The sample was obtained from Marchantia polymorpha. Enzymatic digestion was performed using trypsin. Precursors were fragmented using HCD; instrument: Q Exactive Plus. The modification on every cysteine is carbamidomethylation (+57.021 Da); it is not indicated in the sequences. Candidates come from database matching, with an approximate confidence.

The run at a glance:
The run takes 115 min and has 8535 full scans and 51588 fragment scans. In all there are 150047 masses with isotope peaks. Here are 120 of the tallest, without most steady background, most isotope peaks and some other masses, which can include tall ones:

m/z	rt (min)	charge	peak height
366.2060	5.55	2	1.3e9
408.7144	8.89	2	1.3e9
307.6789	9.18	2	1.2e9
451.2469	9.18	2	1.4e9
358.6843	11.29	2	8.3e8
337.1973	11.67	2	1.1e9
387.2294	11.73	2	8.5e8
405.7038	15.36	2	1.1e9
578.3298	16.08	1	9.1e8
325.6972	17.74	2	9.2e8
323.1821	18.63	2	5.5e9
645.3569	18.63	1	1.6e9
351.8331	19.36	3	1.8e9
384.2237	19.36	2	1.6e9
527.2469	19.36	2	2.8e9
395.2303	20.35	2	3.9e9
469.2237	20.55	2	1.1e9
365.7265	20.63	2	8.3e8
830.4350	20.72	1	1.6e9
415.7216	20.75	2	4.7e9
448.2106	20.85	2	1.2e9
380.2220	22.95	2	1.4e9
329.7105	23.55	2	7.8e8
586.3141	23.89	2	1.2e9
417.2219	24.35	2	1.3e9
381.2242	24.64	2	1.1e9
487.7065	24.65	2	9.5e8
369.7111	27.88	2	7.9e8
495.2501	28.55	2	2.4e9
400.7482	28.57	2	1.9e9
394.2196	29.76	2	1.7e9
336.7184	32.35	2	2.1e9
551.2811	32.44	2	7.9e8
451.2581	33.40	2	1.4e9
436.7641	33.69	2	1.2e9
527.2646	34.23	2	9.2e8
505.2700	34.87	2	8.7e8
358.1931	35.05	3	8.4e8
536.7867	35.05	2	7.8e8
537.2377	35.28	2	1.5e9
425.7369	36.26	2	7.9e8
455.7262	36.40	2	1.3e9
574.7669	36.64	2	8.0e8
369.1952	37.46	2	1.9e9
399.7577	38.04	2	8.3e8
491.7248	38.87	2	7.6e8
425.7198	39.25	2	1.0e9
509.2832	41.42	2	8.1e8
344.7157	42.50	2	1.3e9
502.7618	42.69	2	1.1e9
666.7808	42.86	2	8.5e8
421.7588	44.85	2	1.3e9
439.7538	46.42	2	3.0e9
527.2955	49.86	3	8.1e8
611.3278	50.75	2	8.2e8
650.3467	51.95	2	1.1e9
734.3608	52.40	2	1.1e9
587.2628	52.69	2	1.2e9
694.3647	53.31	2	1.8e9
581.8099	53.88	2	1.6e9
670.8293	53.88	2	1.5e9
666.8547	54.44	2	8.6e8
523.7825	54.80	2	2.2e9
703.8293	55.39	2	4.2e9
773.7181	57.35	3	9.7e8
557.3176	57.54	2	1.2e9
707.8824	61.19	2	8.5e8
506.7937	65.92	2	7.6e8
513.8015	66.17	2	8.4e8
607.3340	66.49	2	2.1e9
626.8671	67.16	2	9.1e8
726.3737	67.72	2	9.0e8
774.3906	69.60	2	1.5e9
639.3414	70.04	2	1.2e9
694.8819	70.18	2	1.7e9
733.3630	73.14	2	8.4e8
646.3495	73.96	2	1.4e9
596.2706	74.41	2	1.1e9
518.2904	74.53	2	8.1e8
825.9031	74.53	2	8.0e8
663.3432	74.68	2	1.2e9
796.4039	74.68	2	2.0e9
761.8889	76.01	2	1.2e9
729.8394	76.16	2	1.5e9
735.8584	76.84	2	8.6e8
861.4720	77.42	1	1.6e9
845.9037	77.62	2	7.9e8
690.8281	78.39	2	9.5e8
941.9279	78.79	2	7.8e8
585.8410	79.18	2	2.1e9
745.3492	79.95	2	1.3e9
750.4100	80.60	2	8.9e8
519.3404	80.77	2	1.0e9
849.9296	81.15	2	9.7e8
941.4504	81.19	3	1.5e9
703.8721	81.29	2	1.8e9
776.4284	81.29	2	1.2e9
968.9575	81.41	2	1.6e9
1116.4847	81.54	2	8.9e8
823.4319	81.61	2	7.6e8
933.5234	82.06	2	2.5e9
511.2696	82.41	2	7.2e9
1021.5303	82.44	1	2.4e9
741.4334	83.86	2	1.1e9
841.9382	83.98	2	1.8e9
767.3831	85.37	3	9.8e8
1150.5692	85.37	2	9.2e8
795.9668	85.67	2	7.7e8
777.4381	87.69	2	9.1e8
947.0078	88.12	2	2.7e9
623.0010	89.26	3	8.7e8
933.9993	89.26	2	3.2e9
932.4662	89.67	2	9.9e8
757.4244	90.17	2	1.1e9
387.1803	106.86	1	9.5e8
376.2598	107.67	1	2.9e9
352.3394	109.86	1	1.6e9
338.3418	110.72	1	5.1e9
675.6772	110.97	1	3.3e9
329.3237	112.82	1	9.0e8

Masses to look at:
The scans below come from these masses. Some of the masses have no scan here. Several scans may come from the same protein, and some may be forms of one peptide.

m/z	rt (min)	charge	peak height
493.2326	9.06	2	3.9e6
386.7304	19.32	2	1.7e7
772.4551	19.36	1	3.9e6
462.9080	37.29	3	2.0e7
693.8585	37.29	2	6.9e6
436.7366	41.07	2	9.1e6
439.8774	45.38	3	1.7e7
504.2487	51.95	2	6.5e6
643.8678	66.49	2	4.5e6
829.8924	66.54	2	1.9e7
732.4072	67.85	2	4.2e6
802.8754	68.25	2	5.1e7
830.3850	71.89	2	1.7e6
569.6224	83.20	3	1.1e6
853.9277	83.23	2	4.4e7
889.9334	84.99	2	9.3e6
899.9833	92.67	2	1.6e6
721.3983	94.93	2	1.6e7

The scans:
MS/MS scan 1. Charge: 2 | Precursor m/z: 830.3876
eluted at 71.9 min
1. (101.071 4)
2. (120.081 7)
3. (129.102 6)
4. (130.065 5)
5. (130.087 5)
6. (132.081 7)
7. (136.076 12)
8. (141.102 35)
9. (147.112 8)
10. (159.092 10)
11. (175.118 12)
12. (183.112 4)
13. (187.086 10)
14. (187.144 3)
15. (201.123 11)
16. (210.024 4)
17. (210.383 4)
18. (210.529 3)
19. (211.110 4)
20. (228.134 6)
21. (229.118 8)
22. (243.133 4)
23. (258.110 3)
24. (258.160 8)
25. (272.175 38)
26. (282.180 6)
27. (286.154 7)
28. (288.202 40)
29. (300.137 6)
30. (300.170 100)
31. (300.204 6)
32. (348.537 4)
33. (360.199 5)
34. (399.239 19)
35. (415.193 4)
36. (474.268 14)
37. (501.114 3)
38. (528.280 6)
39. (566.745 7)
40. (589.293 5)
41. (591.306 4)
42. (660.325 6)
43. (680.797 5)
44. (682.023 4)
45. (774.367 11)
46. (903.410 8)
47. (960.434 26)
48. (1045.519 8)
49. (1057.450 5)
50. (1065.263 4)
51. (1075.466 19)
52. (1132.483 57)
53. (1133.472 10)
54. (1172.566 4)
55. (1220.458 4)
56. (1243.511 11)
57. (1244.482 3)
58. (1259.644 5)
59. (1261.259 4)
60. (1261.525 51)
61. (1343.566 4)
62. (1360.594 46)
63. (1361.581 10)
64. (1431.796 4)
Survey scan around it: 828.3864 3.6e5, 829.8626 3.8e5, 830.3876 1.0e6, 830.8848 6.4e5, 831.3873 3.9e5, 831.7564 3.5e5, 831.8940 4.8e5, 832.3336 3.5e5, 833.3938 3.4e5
Ion assignments: 159.09 = imm(W); 175.12 = y1; 201.12 = internal VE-CO; 229.12 = internal VE; 258.16 = internal WV-CO; 272.18 = a2; 286.15 = internal WV; 288.20 = y2; 300.17 = b2; 399.24 = b3; 415.19 = internal WVE; 474.27 = y4; 528.28 = b4; 566.75 = y11(2+); 589.29 = y5; 660.33 = y6; 680.80 = y13(2+); 774.37 = y7; 903.41 = y8; 960.43 = y9; 1057.45 = y10-H2O; 1075.47 = y10; 1132.48 = y11; 1243.51 = y12-H2O; 1261.53 = y12; 1343.57 = y13-NH3; 1360.59 = y13
Peptide call: LWVEGN(deam)GENADADLR
How sure: 99%
Could also be: none
Source protein: NADH dehydrogenase [ubiquinone] iron-sulfur protein 1, mitochondrial (AXG93_2423s1290, A0A176VNQ2)

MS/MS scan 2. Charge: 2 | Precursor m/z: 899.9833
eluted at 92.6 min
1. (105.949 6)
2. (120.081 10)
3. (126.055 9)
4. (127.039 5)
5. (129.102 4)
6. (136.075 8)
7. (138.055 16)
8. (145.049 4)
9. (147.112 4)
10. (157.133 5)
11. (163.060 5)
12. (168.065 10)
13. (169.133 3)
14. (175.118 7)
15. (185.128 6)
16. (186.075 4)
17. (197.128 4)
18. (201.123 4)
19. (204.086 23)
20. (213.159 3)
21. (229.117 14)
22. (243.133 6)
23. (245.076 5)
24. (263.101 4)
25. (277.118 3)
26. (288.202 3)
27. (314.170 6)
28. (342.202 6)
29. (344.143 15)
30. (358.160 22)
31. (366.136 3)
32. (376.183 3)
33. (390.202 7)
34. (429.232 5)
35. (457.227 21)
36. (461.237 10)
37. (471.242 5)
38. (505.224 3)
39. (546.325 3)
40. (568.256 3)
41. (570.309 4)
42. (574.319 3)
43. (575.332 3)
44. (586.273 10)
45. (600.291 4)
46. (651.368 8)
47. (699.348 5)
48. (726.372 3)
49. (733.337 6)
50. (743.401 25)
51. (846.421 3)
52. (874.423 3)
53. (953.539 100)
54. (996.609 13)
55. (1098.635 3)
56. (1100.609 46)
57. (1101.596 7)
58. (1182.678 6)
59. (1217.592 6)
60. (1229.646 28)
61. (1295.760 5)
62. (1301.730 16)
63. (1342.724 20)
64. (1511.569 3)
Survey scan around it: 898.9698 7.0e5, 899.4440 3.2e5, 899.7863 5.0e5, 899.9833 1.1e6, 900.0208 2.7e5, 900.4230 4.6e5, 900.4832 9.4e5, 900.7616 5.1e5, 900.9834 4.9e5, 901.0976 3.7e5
Ion assignments: 120.08 = imm(F); 175.12 = y1; 201.12 = a2; 213.16 = internal VL; 229.12 = b2; 243.13 = internal LE; 245.08 = internal DE; 277.12 = internal EF; 342.20 = internal EVL; 344.14 = internal DEV; 358.16 = b3; 390.20 = internal LEF; 429.23 = a4; 457.23 = b4; 471.24 = internal EVLE; 570.31 = b5; 699.35 = b6; 726.37 = y6-NH3; 743.40 = y6; 846.42 = b7; 953.54 = y8; 1100.61 = y9; 1229.65 = y10; 1342.72 = y11
Peptide call: IDEVLEFPIPTLQER
How sure: 99%
Could also be: none
Source protein: AAA+ ATPase domain-containing protein (Mp_3g01020, A0AAF6AW37)

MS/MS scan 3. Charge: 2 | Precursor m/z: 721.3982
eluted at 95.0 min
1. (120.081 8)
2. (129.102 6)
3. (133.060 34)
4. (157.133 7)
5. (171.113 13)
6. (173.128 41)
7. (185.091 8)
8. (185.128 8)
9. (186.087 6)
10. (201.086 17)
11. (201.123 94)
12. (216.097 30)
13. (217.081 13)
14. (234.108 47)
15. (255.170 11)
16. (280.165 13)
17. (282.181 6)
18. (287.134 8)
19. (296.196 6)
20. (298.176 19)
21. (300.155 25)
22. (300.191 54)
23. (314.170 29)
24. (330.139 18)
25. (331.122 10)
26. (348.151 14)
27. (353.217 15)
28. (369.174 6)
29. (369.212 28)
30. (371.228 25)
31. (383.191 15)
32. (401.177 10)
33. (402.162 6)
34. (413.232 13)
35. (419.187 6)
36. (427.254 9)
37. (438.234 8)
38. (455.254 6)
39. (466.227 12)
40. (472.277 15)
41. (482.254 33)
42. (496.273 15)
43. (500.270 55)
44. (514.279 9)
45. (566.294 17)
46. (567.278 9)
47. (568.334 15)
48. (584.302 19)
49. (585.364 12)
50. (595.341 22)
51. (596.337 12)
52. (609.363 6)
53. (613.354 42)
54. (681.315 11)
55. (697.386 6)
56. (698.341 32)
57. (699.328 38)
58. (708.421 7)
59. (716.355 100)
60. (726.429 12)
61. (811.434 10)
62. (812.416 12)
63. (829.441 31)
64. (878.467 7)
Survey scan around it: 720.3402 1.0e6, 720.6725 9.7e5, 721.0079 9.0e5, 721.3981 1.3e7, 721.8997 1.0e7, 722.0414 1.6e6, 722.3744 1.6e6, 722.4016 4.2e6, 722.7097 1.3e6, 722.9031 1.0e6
Ion assignments: 133.06 = y1; 157.13 = internal LA-CO; 171.11 = internal VA; 173.13 = a2; 185.09 = internal PS; 185.13 = internal LA; 186.09 = internal AN; 201.09 = internal AE; 201.12 = b2; 216.10 = y2-H2O; 217.08 = y2-NH3; 234.11 = y2; 280.17 = internal LPS-H2O; 282.18 = b3-H2O; 287.13 = internal ANT; 298.18 = internal LPS; 300.16 = internal VAE; 300.19 = b3; 314.17 = internal AEI; 330.14 = y3-H2O; 331.12 = y3-NH3; 348.15 = y3; 353.22 = b4-H2O; 369.21 = internal PSLA; 371.23 = b4; 401.18 = y4-H2O; 402.16 = y4-NH3; 419.19 = y4; 427.25 = internal AEIL; 472.28 = a5; 500.27 = b5; 584.30 = internal PSLANT; 595.34 = b6-H2O; 613.35 = b6; 698.34 = y7-H2O; 699.33 = y7-NH3; 708.42 = b7-H2O; 716.36 = y7; 811.43 = y8-H2O; 812.42 = y8-NH3; 829.44 = y8
Peptide call: SLVAEILPSLANTN
How sure: 99%
Could also be: none
Source protein: Thioredoxin domain-containing protein (Mp_3g04790, A0AAF6AXH2)

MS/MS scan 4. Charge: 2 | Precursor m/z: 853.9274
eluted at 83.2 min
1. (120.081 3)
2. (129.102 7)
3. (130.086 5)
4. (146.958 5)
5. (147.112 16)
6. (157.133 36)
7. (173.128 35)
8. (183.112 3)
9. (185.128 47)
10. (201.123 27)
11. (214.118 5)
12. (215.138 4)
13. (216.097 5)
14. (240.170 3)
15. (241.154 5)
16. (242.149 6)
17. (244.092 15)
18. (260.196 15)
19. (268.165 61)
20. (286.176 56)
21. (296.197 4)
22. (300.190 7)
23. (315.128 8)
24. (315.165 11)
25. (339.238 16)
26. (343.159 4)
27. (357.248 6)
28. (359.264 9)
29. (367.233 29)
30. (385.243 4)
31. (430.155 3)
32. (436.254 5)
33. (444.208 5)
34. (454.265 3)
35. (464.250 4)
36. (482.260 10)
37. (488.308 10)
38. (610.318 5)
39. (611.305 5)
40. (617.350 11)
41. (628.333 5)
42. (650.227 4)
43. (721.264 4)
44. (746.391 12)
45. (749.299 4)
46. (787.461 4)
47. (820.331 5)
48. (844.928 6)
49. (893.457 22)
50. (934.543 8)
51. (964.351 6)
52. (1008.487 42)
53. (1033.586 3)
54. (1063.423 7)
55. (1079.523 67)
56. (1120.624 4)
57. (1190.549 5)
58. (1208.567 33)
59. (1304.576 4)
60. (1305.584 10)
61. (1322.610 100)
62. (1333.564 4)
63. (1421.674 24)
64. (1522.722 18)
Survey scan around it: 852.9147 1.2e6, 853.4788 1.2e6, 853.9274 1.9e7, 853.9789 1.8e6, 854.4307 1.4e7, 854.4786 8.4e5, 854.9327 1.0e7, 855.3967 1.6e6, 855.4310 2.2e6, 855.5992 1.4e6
Ion assignments: 120.08 = imm(F); 129.10 = y1-H2O; 130.09 = y1-NH3; 147.11 = y1; 157.13 = a2; 173.13 = internal TV-CO; 183.11 = internal TV-H2O; 185.13 = b2; 201.12 = internal TV; 214.12 = internal VN; 215.14 = internal LT; 216.10 = internal NE-CO; 244.09 = internal NE; 260.20 = y2; 268.17 = b3-H2O; 286.18 = b3; 315.13 = internal NEA; 315.17 = internal TVN; 343.16 = internal VNE; 357.25 = a4; 359.26 = y3; 367.23 = b4-H2O; 385.24 = b4; 430.16 = internal NEAD; 444.21 = internal TVNE; 482.26 = b5-NH3; 488.31 = y4; 610.32 = b6-H2O; 611.31 = b6-NH3; 617.35 = y5; 628.33 = b6; 746.39 = y6; 844.93 = prec-H2O(2+); 893.46 = y7; 1008.49 = y8; 1079.52 = y9; 1190.55 = y10-H2O; 1208.57 = y10; 1305.58 = y11-NH3; 1322.61 = y11; 1421.67 = y12; 1522.72 = y13
Peptide call: ALTVNEADFEEEVLK
How sure: 99%
Could also be: none
Source protein: Thioredoxin domain-containing protein (Mp_3g04790, A0AAF6AXH2)

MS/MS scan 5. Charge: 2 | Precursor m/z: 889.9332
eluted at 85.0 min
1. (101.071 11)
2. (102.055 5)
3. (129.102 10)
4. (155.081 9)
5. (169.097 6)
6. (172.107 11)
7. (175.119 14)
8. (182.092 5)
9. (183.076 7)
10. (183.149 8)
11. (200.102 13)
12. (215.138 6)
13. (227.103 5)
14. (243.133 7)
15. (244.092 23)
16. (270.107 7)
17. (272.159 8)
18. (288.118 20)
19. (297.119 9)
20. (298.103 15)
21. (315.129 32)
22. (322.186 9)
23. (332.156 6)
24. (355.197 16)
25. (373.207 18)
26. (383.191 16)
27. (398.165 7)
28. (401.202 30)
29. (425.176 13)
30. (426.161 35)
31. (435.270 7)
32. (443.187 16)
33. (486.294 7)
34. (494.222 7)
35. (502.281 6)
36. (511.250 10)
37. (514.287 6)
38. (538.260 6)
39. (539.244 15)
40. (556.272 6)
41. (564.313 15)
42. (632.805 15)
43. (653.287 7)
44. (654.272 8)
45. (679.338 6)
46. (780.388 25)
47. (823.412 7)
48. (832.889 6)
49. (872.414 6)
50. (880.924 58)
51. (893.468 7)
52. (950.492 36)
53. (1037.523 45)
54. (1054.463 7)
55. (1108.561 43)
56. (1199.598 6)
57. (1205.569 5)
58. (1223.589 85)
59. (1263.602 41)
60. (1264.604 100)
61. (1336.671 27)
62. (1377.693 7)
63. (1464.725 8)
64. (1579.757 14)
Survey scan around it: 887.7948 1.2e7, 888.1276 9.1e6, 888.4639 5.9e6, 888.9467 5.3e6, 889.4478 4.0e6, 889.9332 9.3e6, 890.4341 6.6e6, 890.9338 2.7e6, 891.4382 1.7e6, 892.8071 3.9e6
Ion assignments: 101.07 = a1; 102.06 = imm(E); 172.11 = a2; 175.12 = y1; 182.09 = b2-H2O; 183.08 = b2-NH3; 200.10 = b2; 215.14 = internal IT; 243.13 = internal EI; 244.09 = internal DQ; 272.16 = internal GIT; 297.12 = b3-H2O; 298.10 = b3-NH3; 315.13 = b3; 322.19 = y2; 425.18 = b4-H2O; 426.16 = b4-NH3; 435.27 = y3; 443.19 = b4; 538.26 = b5-H2O; 539.24 = b5-NH3; 556.27 = b5; 564.31 = y4; 653.29 = b6-H2O; 654.27 = b6-NH3; 679.34 = y5; 780.39 = y6; 880.92 = prec-H2O(2+); 893.47 = y7; 950.49 = y8; 1037.52 = y9; 1108.56 = y10; 1205.57 = y11-H2O; 1223.59 = y11; 1336.67 = y12; 1464.73 = y13; 1579.76 = y14
Peptide call: QADQIDASGITDEIFR
How sure: 99%
Could also be: none
Source protein: AAA+ ATPase domain-containing protein (Mp_3g01020, A0AAF6AW37)

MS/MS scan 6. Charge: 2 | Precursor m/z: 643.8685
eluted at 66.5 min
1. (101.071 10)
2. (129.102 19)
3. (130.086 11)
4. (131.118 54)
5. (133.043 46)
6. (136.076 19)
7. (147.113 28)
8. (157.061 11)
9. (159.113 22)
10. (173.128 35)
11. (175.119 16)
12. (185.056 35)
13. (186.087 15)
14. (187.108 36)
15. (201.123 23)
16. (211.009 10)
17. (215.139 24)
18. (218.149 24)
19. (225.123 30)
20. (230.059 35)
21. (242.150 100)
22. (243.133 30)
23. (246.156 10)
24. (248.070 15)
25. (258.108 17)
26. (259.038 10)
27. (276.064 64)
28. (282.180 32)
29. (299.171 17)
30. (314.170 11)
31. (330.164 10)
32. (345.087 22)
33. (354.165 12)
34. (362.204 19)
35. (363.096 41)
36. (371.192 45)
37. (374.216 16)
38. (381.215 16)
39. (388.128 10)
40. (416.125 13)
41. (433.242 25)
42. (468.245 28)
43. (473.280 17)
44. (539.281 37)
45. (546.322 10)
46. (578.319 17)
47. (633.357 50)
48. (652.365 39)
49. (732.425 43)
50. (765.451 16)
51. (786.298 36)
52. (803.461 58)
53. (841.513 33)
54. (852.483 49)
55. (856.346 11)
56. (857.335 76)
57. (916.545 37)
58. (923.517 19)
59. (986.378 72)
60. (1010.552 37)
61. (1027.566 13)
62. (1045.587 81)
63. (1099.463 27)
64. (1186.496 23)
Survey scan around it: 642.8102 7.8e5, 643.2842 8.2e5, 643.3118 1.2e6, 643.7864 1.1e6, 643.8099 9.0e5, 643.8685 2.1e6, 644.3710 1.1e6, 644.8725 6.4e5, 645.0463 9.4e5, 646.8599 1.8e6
Ion assignments: 101.07 = imm(Q); 129.10 = y1-H2O; 130.09 = y1-NH3; 147.11 = y1; 225.12 = b2-NH3; 242.15 = b2; 299.17 = internal IAN; 314.17 = internal ELA; 354.17 = b3-NH3; 362.20 = y3; 371.19 = b3; 433.24 = y4; 546.32 = y5; 578.32 = y11-H2O(2+); 633.36 = y6; 732.43 = y7; 803.46 = y8; 916.55 = y9; 1045.59 = y10
Peptide call: LQELAVSIANTK
How sure: 99%
Could also be: none
Source protein: AAA+ ATPase domain-containing protein (Mp_3g01020, A0AAF6AW37)

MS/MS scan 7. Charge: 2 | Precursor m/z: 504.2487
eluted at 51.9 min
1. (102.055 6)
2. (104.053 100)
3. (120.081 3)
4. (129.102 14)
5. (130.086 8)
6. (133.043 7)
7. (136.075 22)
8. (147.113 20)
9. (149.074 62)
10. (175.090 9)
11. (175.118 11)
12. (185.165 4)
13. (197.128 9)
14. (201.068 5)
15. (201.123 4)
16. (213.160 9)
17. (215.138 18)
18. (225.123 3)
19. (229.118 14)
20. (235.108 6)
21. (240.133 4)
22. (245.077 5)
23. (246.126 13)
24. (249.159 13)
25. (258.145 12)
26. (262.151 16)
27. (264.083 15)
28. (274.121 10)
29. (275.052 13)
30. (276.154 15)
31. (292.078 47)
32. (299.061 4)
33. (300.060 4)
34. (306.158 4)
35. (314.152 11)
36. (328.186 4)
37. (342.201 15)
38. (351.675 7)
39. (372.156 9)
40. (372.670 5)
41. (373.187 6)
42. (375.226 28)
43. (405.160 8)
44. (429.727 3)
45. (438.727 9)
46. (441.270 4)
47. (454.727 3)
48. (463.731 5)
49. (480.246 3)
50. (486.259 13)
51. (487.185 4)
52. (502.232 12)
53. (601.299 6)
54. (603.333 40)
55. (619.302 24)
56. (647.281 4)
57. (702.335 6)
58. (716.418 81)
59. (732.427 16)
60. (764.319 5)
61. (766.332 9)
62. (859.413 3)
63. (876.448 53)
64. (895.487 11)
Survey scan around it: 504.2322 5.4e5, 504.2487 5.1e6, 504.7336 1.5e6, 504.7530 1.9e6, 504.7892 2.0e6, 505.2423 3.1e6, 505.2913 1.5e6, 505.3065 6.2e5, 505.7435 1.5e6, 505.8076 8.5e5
Ion assignments: 102.06 = imm(E); 104.05 = imm(M); 129.10 = y1-H2O; 130.09 = y1-NH3; 133.04 = imm(C(cam)); 147.11 = y1; 185.17 = internal LV-CO; 201.12 = internal VE-CO; 213.16 = internal LV; 229.12 = internal VE; 246.13 = internal CL-CO; 258.15 = y2-H2O; 264.08 = a2; 274.12 = internal CL; 276.15 = y2; 292.08 = b2; 328.19 = internal VEV; 342.20 = internal LVE; 373.19 = internal CLV; 375.23 = y3; 405.16 = b3; 438.73 = y7(2+); 441.27 = internal LVEV; 486.26 = y4-H2O; 502.23 = internal CLVE; 603.33 = y5; 716.42 = y6; 859.41 = y7-NH3; 876.45 = y7
Peptide call: MCLVEVEK
How sure: 99%
Could also be: none
Source protein: NADH dehydrogenase [ubiquinone] iron-sulfur protein 1, mitochondrial (AXG93_2423s1290, A0A176VNQ2)

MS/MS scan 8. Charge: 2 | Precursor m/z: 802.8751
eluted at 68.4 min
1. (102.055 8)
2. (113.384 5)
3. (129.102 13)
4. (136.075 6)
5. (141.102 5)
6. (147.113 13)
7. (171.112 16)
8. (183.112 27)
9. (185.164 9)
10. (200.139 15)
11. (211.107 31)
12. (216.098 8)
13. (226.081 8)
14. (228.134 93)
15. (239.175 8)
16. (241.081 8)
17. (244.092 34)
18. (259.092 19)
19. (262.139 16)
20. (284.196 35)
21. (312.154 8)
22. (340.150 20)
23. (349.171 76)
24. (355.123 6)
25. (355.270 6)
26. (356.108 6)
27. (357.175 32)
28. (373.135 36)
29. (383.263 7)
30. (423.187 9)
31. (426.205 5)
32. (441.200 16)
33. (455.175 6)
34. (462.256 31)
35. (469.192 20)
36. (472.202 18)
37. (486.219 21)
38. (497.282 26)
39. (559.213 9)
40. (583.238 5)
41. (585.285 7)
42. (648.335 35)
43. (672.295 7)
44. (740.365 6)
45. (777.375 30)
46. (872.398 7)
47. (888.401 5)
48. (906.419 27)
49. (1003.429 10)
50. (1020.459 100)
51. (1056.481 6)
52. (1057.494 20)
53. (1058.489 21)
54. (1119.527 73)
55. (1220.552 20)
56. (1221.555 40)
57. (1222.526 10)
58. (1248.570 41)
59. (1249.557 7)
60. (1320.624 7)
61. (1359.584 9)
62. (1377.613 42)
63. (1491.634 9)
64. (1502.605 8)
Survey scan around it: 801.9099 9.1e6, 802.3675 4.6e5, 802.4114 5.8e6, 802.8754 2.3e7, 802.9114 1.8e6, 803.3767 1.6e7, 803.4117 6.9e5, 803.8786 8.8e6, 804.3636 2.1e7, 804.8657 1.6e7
Ion assignments: 102.06 = imm(E); 129.10 = y1-H2O; 147.11 = y1; 200.14 = a2; 211.11 = b2-NH3; 216.10 = internal NE-CO; 226.08 = internal NE-H2O; 228.13 = b2; 241.08 = internal EE-H2O; 244.09 = internal NE; 259.09 = internal EE; 262.14 = y2; 340.15 = b3-NH3; 349.17 = y3; 355.12 = internal NEE-H2O; 357.18 = b3; 373.14 = internal NEE; 462.26 = y4; 469.19 = b4-NH3; 472.20 = internal NEEV; 486.22 = b4; 559.21 = internal NEEW; 585.29 = b5; 648.34 = y5; 777.38 = y6; 888.40 = y7-H2O; 906.42 = y7; 1003.43 = y8-NH3; 1020.46 = y8; 1119.53 = y9; 1248.57 = y10; 1377.61 = y11
Peptide call: LNEEVNEEWISDK
How sure: 99%
Could also be: none
Source protein: NADH dehydrogenase [ubiquinone] iron-sulfur protein 1, mitochondrial (AXG93_2423s1290, A0A176VNQ2)
Looks chimeric with: VALVYGQMNEPPGAR (2+), giving 171.11 = b2; 284.20 = b3; 383.26 = b4; 497.28 = y5; 740.37 = y7; 1056.48 = y10

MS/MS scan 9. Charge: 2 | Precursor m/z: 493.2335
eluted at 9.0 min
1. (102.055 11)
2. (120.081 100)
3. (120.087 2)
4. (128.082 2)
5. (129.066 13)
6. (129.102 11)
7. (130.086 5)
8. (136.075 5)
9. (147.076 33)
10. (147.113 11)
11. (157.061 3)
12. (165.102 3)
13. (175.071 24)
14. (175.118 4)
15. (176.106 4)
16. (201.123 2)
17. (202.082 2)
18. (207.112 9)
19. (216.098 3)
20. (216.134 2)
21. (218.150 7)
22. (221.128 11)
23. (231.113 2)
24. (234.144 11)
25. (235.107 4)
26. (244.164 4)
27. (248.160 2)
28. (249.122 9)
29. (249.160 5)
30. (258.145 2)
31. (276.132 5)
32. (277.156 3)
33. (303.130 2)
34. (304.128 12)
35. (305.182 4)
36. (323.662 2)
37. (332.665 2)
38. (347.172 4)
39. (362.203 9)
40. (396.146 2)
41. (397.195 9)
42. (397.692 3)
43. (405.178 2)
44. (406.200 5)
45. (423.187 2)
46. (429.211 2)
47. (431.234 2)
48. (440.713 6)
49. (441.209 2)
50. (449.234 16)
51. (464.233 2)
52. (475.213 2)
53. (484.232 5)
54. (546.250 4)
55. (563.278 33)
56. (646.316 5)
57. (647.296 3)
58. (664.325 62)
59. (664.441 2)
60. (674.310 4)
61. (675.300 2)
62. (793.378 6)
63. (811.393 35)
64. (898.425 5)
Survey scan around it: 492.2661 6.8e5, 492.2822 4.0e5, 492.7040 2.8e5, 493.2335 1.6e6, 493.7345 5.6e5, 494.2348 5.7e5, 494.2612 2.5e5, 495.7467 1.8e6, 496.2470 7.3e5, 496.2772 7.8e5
Ion assignments: 120.08 = imm(F); 129.07 = internal GA; 129.10 = y1-H2O; 130.09 = y1-NH3; 147.08 = a2; 147.11 = y1; 157.06 = b2-H2O; 175.07 = b2; 202.08 = internal NS; 207.11 = internal SF-CO; 216.10 = internal TN; 216.13 = y2-H2O; 221.13 = internal FT-CO; 231.11 = internal FT-H2O; 234.14 = y2; 235.11 = internal SF; 249.12 = internal FT; 303.13 = internal TNS; 304.13 = b3-H2O; 305.18 = y3; 323.66 = y7-H2O(2+); 332.67 = y7(2+); 362.20 = y4; 397.20 = y8-H2O(2+); 397.69 = y8-NH3(2+); 405.18 = b4-H2O; 406.20 = y8(2+); 423.19 = b4; 440.71 = y9-H2O(2+); 449.23 = y5; 484.23 = prec-H2O(2+); 546.25 = y6-NH3; 563.28 = y6; 646.32 = y7-H2O; 647.30 = y7-NH3; 664.33 = y7; 793.38 = y8-H2O; 811.39 = y8; 898.43 = y9
Peptide call: SSFTNSGASK
How sure: 99%
Could also be: none
Source protein: AAA+ ATPase domain-containing protein (Mp_3g01020, A0AAF6AW37)

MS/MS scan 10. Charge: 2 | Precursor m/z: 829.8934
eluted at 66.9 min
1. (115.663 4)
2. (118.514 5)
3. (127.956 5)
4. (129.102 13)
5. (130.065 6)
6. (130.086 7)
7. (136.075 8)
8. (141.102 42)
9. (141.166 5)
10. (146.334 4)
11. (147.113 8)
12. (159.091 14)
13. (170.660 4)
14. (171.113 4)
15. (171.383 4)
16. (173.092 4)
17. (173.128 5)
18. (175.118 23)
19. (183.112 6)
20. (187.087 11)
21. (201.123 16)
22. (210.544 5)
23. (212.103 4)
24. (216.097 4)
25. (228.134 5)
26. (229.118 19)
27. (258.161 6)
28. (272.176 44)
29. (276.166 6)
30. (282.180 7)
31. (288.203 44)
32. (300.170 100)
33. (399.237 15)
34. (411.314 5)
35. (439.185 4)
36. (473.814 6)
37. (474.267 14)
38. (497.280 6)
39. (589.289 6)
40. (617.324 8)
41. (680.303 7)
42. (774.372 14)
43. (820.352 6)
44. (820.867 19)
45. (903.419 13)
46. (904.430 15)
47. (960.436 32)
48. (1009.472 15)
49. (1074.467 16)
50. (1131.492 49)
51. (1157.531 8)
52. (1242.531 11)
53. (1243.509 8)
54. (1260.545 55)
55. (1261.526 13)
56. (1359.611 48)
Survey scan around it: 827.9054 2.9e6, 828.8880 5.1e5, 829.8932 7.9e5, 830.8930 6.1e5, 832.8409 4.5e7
Compared with scan 1, the neutral mass is about 0.99 Da lighter. Shared peaks include scan 1's b3, y1, y2, y4, y5, y7, y8 and y9. Shifted by that mass, divided by the ion's charge: that scan's y10 to 1074.47, y11 to 1131.49, y12 to 1260.55, y13 to 1359.61, y13(2+) to 680.30.
Ion assignments: 159.09 = imm(W); 175.12 = y1; 201.12 = internal VE-CO; 229.12 = internal VE; 272.18 = a2; 288.20 = y2; 300.17 = b2; 399.24 = b3; 474.27 = y4; 589.29 = y5; 680.30 = y13(2+); 774.37 = y7; 903.42 = y8; 904.43 = y8 iso1; 960.44 = y9; 1074.47 = y10; 1131.49 = y11; 1242.53 = y12-H2O; 1243.51 = y12-NH3; 1260.55 = y12; 1359.61 = y13
Peptide call: LWVEGNGENADADLR
How sure: 99%
Could also be: none
Source protein: NADH dehydrogenase [ubiquinone] iron-sulfur protein 1, mitochondrial (AXG93_2423s1290, A0A176VNQ2)

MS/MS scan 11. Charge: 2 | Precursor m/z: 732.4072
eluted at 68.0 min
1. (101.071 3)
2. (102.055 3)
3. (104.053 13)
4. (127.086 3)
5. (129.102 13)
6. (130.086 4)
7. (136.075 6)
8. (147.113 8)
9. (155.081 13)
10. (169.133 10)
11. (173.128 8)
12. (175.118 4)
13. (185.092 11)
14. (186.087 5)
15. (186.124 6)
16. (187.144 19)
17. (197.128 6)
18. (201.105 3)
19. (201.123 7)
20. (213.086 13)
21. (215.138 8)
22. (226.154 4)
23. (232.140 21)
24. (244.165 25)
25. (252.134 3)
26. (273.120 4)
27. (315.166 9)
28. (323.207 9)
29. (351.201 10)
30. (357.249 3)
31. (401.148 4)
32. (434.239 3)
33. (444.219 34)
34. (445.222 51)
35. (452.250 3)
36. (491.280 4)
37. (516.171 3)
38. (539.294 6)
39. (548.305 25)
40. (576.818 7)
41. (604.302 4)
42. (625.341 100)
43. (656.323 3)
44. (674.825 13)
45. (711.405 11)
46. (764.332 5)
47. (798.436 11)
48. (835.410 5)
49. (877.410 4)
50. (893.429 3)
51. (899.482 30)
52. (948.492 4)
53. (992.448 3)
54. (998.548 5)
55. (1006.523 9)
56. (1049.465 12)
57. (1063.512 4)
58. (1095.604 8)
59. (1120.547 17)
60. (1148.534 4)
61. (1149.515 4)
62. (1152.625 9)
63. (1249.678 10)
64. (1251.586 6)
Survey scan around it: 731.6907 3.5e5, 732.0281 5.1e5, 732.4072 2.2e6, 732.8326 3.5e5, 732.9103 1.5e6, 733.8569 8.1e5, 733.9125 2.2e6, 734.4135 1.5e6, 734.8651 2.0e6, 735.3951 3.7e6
Ion assignments: 101.07 = imm(Q); 102.06 = imm(E); 127.09 = internal PG-CO; 129.10 = y1-H2O; 130.09 = y1-NH3; 147.11 = y1; 155.08 = internal PG; 173.13 = internal VT-CO; 185.09 = internal SP; 187.14 = a2; 197.13 = b2-H2O; 201.12 = internal VT; 215.14 = b2; 226.15 = y2-H2O; 244.17 = y2; 252.13 = internal PGP; 351.20 = b4-H2O; 357.25 = y3; 452.25 = internal PGPVT; 539.29 = y10-H2O(2+); 548.31 = y10(2+); 576.82 = y11(2+); 625.34 = y12(2+); 711.41 = y6; 798.44 = y7; 899.48 = y8; 998.55 = y9; 1095.60 = y10; 1152.63 = y11; 1249.68 = y12
Peptide call: TLPGPVTSPQELPK
How sure: 99%
Could also be: none
Source protein: Glutamine synthetase (Mp_6g06750, A0AAF6BP94)

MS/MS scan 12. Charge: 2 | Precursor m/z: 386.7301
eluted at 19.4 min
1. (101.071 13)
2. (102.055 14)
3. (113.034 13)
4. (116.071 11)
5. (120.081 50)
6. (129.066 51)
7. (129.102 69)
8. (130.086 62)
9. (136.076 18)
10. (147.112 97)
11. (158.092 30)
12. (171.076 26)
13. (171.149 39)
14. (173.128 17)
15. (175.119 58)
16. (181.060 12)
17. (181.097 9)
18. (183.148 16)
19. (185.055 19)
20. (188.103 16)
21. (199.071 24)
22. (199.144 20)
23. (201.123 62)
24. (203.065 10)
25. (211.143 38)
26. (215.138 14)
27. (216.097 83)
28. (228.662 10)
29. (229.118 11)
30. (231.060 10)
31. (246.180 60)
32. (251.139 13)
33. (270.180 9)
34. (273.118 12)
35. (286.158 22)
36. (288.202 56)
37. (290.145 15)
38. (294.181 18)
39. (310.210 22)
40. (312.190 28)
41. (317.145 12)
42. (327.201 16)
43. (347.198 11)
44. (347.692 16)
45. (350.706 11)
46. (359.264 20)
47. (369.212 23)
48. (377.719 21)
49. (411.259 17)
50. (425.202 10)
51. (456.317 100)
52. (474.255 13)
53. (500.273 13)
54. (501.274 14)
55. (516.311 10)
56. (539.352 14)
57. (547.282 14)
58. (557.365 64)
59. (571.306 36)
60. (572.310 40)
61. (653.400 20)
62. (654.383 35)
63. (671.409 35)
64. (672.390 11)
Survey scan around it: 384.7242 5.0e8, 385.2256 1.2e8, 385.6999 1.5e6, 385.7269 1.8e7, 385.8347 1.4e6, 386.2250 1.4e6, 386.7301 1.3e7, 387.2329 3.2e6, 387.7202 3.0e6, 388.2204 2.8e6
Ion assignments: 129.10 = y1-H2O; 130.09 = y1-NH3; 147.11 = y1; 188.10 = a2; 199.07 = b2-NH3; 216.10 = b2; 228.66 = y4(2+); 246.18 = y2; 270.18 = y5-H2O(2+); 294.18 = internal TPL-H2O; 310.21 = internal PLV; 312.19 = internal TPL; 317.15 = b3; 327.20 = y6-H2O(2+); 359.26 = y3; 411.26 = internal TPLV; 456.32 = y4; 539.35 = y5-H2O; 557.37 = y5; 653.40 = y6-H2O; 654.38 = y6-NH3; 671.41 = y6
Peptide call: TNTPLVK
How sure: 99%
Could also be: none
Source protein: NADH dehydrogenase [ubiquinone] iron-sulfur protein 1, mitochondrial (AXG93_2423s1290, A0A176VNQ2)

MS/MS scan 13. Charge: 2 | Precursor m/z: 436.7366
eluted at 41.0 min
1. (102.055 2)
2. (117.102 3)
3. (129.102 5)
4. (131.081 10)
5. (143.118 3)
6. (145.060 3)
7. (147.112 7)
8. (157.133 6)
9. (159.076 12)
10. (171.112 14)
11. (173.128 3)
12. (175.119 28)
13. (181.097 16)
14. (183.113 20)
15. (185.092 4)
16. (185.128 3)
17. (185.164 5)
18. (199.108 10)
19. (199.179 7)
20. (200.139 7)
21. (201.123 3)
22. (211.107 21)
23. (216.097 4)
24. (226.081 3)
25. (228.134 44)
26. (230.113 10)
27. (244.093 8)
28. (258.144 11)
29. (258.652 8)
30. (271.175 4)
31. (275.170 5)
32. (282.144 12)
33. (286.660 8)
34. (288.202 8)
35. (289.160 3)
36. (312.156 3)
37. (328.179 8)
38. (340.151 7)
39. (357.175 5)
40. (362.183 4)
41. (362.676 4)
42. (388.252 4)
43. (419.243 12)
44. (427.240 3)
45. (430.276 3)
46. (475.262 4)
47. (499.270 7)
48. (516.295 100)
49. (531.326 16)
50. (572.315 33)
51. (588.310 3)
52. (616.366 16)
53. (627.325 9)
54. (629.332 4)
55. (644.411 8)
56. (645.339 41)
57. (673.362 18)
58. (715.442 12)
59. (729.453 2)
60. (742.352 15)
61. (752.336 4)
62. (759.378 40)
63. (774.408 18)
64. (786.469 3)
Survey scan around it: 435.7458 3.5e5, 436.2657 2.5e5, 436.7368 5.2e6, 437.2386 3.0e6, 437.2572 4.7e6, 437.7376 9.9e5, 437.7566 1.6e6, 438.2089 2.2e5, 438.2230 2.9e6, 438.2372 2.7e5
Ion assignments: 102.06 = imm(E); 175.12 = y1; 200.14 = a2; 211.11 = b2-NH3; 216.10 = internal NE-CO; 226.08 = internal NE-H2O; 228.13 = b2; 244.09 = internal NE; 258.65 = y4(2+); 271.18 = y2-NH3; 288.20 = y2; 340.15 = b3-NH3; 357.18 = b3; 419.24 = y3; 499.27 = y4-NH3; 516.30 = y4; 627.33 = y5-H2O; 645.34 = y5; 742.35 = y6-NH3; 759.38 = y6
Peptide call: LNEPMIR
How sure: 99%
Could also be: none
Source protein: NADH dehydrogenase [ubiquinone] iron-sulfur protein 1, mitochondrial (AXG93_2423s1290, A0A176VNQ2)

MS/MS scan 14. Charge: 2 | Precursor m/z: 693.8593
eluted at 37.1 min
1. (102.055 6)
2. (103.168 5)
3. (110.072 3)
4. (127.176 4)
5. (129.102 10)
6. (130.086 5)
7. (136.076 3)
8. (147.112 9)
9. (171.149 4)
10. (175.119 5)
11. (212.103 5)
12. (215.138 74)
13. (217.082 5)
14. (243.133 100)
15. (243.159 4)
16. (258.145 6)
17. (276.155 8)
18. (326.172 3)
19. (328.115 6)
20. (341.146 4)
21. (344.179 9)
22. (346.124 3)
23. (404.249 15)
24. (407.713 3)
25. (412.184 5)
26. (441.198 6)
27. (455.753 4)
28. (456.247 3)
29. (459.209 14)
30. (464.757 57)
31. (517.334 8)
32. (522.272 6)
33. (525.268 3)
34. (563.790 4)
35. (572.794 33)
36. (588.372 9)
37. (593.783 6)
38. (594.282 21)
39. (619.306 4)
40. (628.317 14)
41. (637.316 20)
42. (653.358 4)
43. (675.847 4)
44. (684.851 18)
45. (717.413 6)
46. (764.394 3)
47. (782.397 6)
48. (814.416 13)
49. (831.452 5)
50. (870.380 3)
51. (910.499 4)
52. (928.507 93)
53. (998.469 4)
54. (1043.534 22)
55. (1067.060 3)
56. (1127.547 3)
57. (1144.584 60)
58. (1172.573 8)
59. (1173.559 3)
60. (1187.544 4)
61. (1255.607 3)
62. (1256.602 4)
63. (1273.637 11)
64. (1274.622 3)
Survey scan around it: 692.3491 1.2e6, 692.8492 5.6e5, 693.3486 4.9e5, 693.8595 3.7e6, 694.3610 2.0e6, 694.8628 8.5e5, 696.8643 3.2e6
Ion assignments: 102.06 = imm(E); 129.10 = y1-H2O; 130.09 = y1-NH3; 147.11 = y1; 212.10 = internal PN; 215.14 = a2; 217.08 = internal TD; 243.13 = b2; 258.15 = y2-H2O; 276.16 = y2; 326.17 = b3-H2O; 328.12 = internal ETD-H2O; 341.15 = internal PNE; 344.18 = b3; 346.12 = internal ETD; 404.25 = y3; 407.71 = y7-NH3(2+); 412.18 = internal PNEA; 441.20 = b4-H2O; 455.75 = y8-H2O(2+); 456.25 = y8-NH3(2+); 459.21 = b4; 464.76 = y8(2+); 517.33 = y4; 522.27 = y9(2+); 525.27 = internal PNEAL; 563.79 = y10-H2O(2+); 572.79 = y10(2+); 588.37 = y5; 628.32 = y11-H2O(2+); 637.32 = y11(2+); 653.36 = internal PNEALK; 684.85 = prec-H2O(2+); 717.41 = y6; 831.45 = y7; 870.38 = b8; 910.50 = y8-H2O; 928.51 = y8; 1043.53 = y9; 1127.55 = y10-NH3; 1144.58 = y10; 1255.61 = y11-H2O; 1256.60 = y11-NH3; 1273.64 = y11
Peptide call: IETDPNEALKEK
How sure: 99%
Could also be: none
Source protein: Thioredoxin domain-containing protein (Mp_3g04790, A0AAF6AXH2)

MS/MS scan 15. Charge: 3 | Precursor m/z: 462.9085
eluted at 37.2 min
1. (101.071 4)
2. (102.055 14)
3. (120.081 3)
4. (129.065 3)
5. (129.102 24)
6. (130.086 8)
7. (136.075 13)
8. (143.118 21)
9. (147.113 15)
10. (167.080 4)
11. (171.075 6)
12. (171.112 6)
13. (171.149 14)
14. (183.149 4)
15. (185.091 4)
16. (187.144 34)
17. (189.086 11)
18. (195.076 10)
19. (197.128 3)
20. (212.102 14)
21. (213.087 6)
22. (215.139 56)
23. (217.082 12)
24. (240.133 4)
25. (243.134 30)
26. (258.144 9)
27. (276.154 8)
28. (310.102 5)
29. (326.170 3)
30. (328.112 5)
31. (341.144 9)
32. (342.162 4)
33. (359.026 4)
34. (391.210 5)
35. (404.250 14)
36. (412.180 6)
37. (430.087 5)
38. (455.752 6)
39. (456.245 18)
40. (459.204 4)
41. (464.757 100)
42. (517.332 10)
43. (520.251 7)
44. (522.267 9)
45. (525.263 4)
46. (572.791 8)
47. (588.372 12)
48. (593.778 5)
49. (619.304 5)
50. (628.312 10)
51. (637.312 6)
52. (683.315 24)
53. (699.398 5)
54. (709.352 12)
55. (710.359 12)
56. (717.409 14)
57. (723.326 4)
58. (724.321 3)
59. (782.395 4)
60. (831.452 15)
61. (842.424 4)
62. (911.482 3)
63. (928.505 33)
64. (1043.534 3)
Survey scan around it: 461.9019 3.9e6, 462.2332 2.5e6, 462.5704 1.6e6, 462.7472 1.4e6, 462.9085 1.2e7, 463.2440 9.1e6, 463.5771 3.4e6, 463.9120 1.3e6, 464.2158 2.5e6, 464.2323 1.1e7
Same neutral mass as scan 14, in a different charge state and at about the same time. Shared peaks include scan 14's y6, y7, y8, y8(2+), y9, y9(2+), y10(2+) and y11(2+).
Ion assignments: 102.06 = imm(E); 129.10 = y1-H2O; 130.09 = y1-NH3; 147.11 = y1; 185.09 = internal DP-CO; 189.09 = internal TD-CO; 212.10 = internal PN; 213.09 = internal DP; 215.14 = a2; 217.08 = internal TD; 243.13 = b2; 258.14 = y2-H2O; 276.15 = y2; 326.17 = b3-H2O; 341.14 = internal PNE; 404.25 = y3; 412.18 = internal PNEA; 455.75 = y8-H2O(2+); 456.25 = y8-NH3(2+); 459.20 = b4; 464.76 = y8(2+); 517.33 = y4; 522.27 = y9(2+); 525.26 = internal PNEAL; 572.79 = y10(2+); 588.37 = y5; 628.31 = y11-H2O(2+); 637.31 = y11(2+); 699.40 = y6-H2O; 717.41 = y6; 831.45 = y7; 911.48 = y8-NH3; 928.51 = y8; 1043.53 = y9
Peptide call: IETDPNEALKEK
How sure: 99%
Could also be: none
Source protein: Thioredoxin domain-containing protein (Mp_3g04790, A0AAF6AXH2)

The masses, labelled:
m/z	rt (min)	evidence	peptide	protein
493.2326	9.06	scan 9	SSFTNSGASK	AAA+ ATPase domain-containing protein (A0AAF6AW37)
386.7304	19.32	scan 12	TNTPLVK	NADH dehydrogenase [ubiquinone] iron-sulfur protein 1, mitochondrial (A0A176VNQ2)
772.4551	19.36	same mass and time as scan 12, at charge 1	TNTPLVK	NADH dehydrogenase [ubiquinone] iron-sulfur protein 1, mitochondrial (A0A176VNQ2)
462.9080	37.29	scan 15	IETDPNEALKEK	Thioredoxin domain-containing protein (A0AAF6AXH2)
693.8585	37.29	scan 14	IETDPNEALKEK	Thioredoxin domain-containing protein (A0AAF6AXH2)
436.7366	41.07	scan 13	LNEPMIR	NADH dehydrogenase [ubiquinone] iron-sulfur protein 1, mitochondrial (A0A176VNQ2)
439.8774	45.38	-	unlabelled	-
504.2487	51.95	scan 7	MCLVEVEK	NADH dehydrogenase [ubiquinone] iron-sulfur protein 1, mitochondrial (A0A176VNQ2)
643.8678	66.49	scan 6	LQELAVSIANTK	AAA+ ATPase domain-containing protein (A0AAF6AW37)
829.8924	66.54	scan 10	LWVEGNGENADADLR	NADH dehydrogenase [ubiquinone] iron-sulfur protein 1, mitochondrial (A0A176VNQ2)
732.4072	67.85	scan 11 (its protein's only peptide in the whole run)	TLPGPVTSPQELPK	Glutamine synthetase (A0AAF6BP94) (rests on one peptide)
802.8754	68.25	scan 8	LNEEVNEEWISDK	NADH dehydrogenase [ubiquinone] iron-sulfur protein 1, mitochondrial (A0A176VNQ2)
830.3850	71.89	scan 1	LWVEGN(deam)GENADADLR	NADH dehydrogenase [ubiquinone] iron-sulfur protein 1, mitochondrial (A0A176VNQ2)
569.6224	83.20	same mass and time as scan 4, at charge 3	ALTVNEADFEEEVLK	Thioredoxin domain-containing protein (A0AAF6AXH2)
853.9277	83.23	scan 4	ALTVNEADFEEEVLK	Thioredoxin domain-containing protein (A0AAF6AXH2)
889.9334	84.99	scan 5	QADQIDASGITDEIFR	AAA+ ATPase domain-containing protein (A0AAF6AW37)
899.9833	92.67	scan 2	IDEVLEFPIPTLQER	AAA+ ATPase domain-containing protein (A0AAF6AW37)
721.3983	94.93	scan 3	SLVAEILPSLANTN	Thioredoxin domain-containing protein (A0AAF6AXH2)

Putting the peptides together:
- Scans 1, 7, 8, 10, 12 and 13: 5 peptides of NADH dehydrogenase [ubiquinone] iron-sulfur protein 1, mitochondrial (AXG93_2423s1290, A0A176VNQ2). These scans cover residues 163-170, 190-196, 363-375, 388-394 and 452-466 of its 793 residues.
- Scans 2, 5, 6 and 9: 4 peptides of AAA+ ATPase domain-containing protein (Mp_3g01020, A0AAF6AW37). These scans cover residues 337-346, 368-379, 507-521 and 550-565 of its 625 residues.
- Scans 3, 4, 14 and 15: 3 peptides of Thioredoxin domain-containing protein (Mp_3g04790, A0AAF6AXH2). These scans cover residues 83-97, 137-148 and 182-195 of its 195 residues.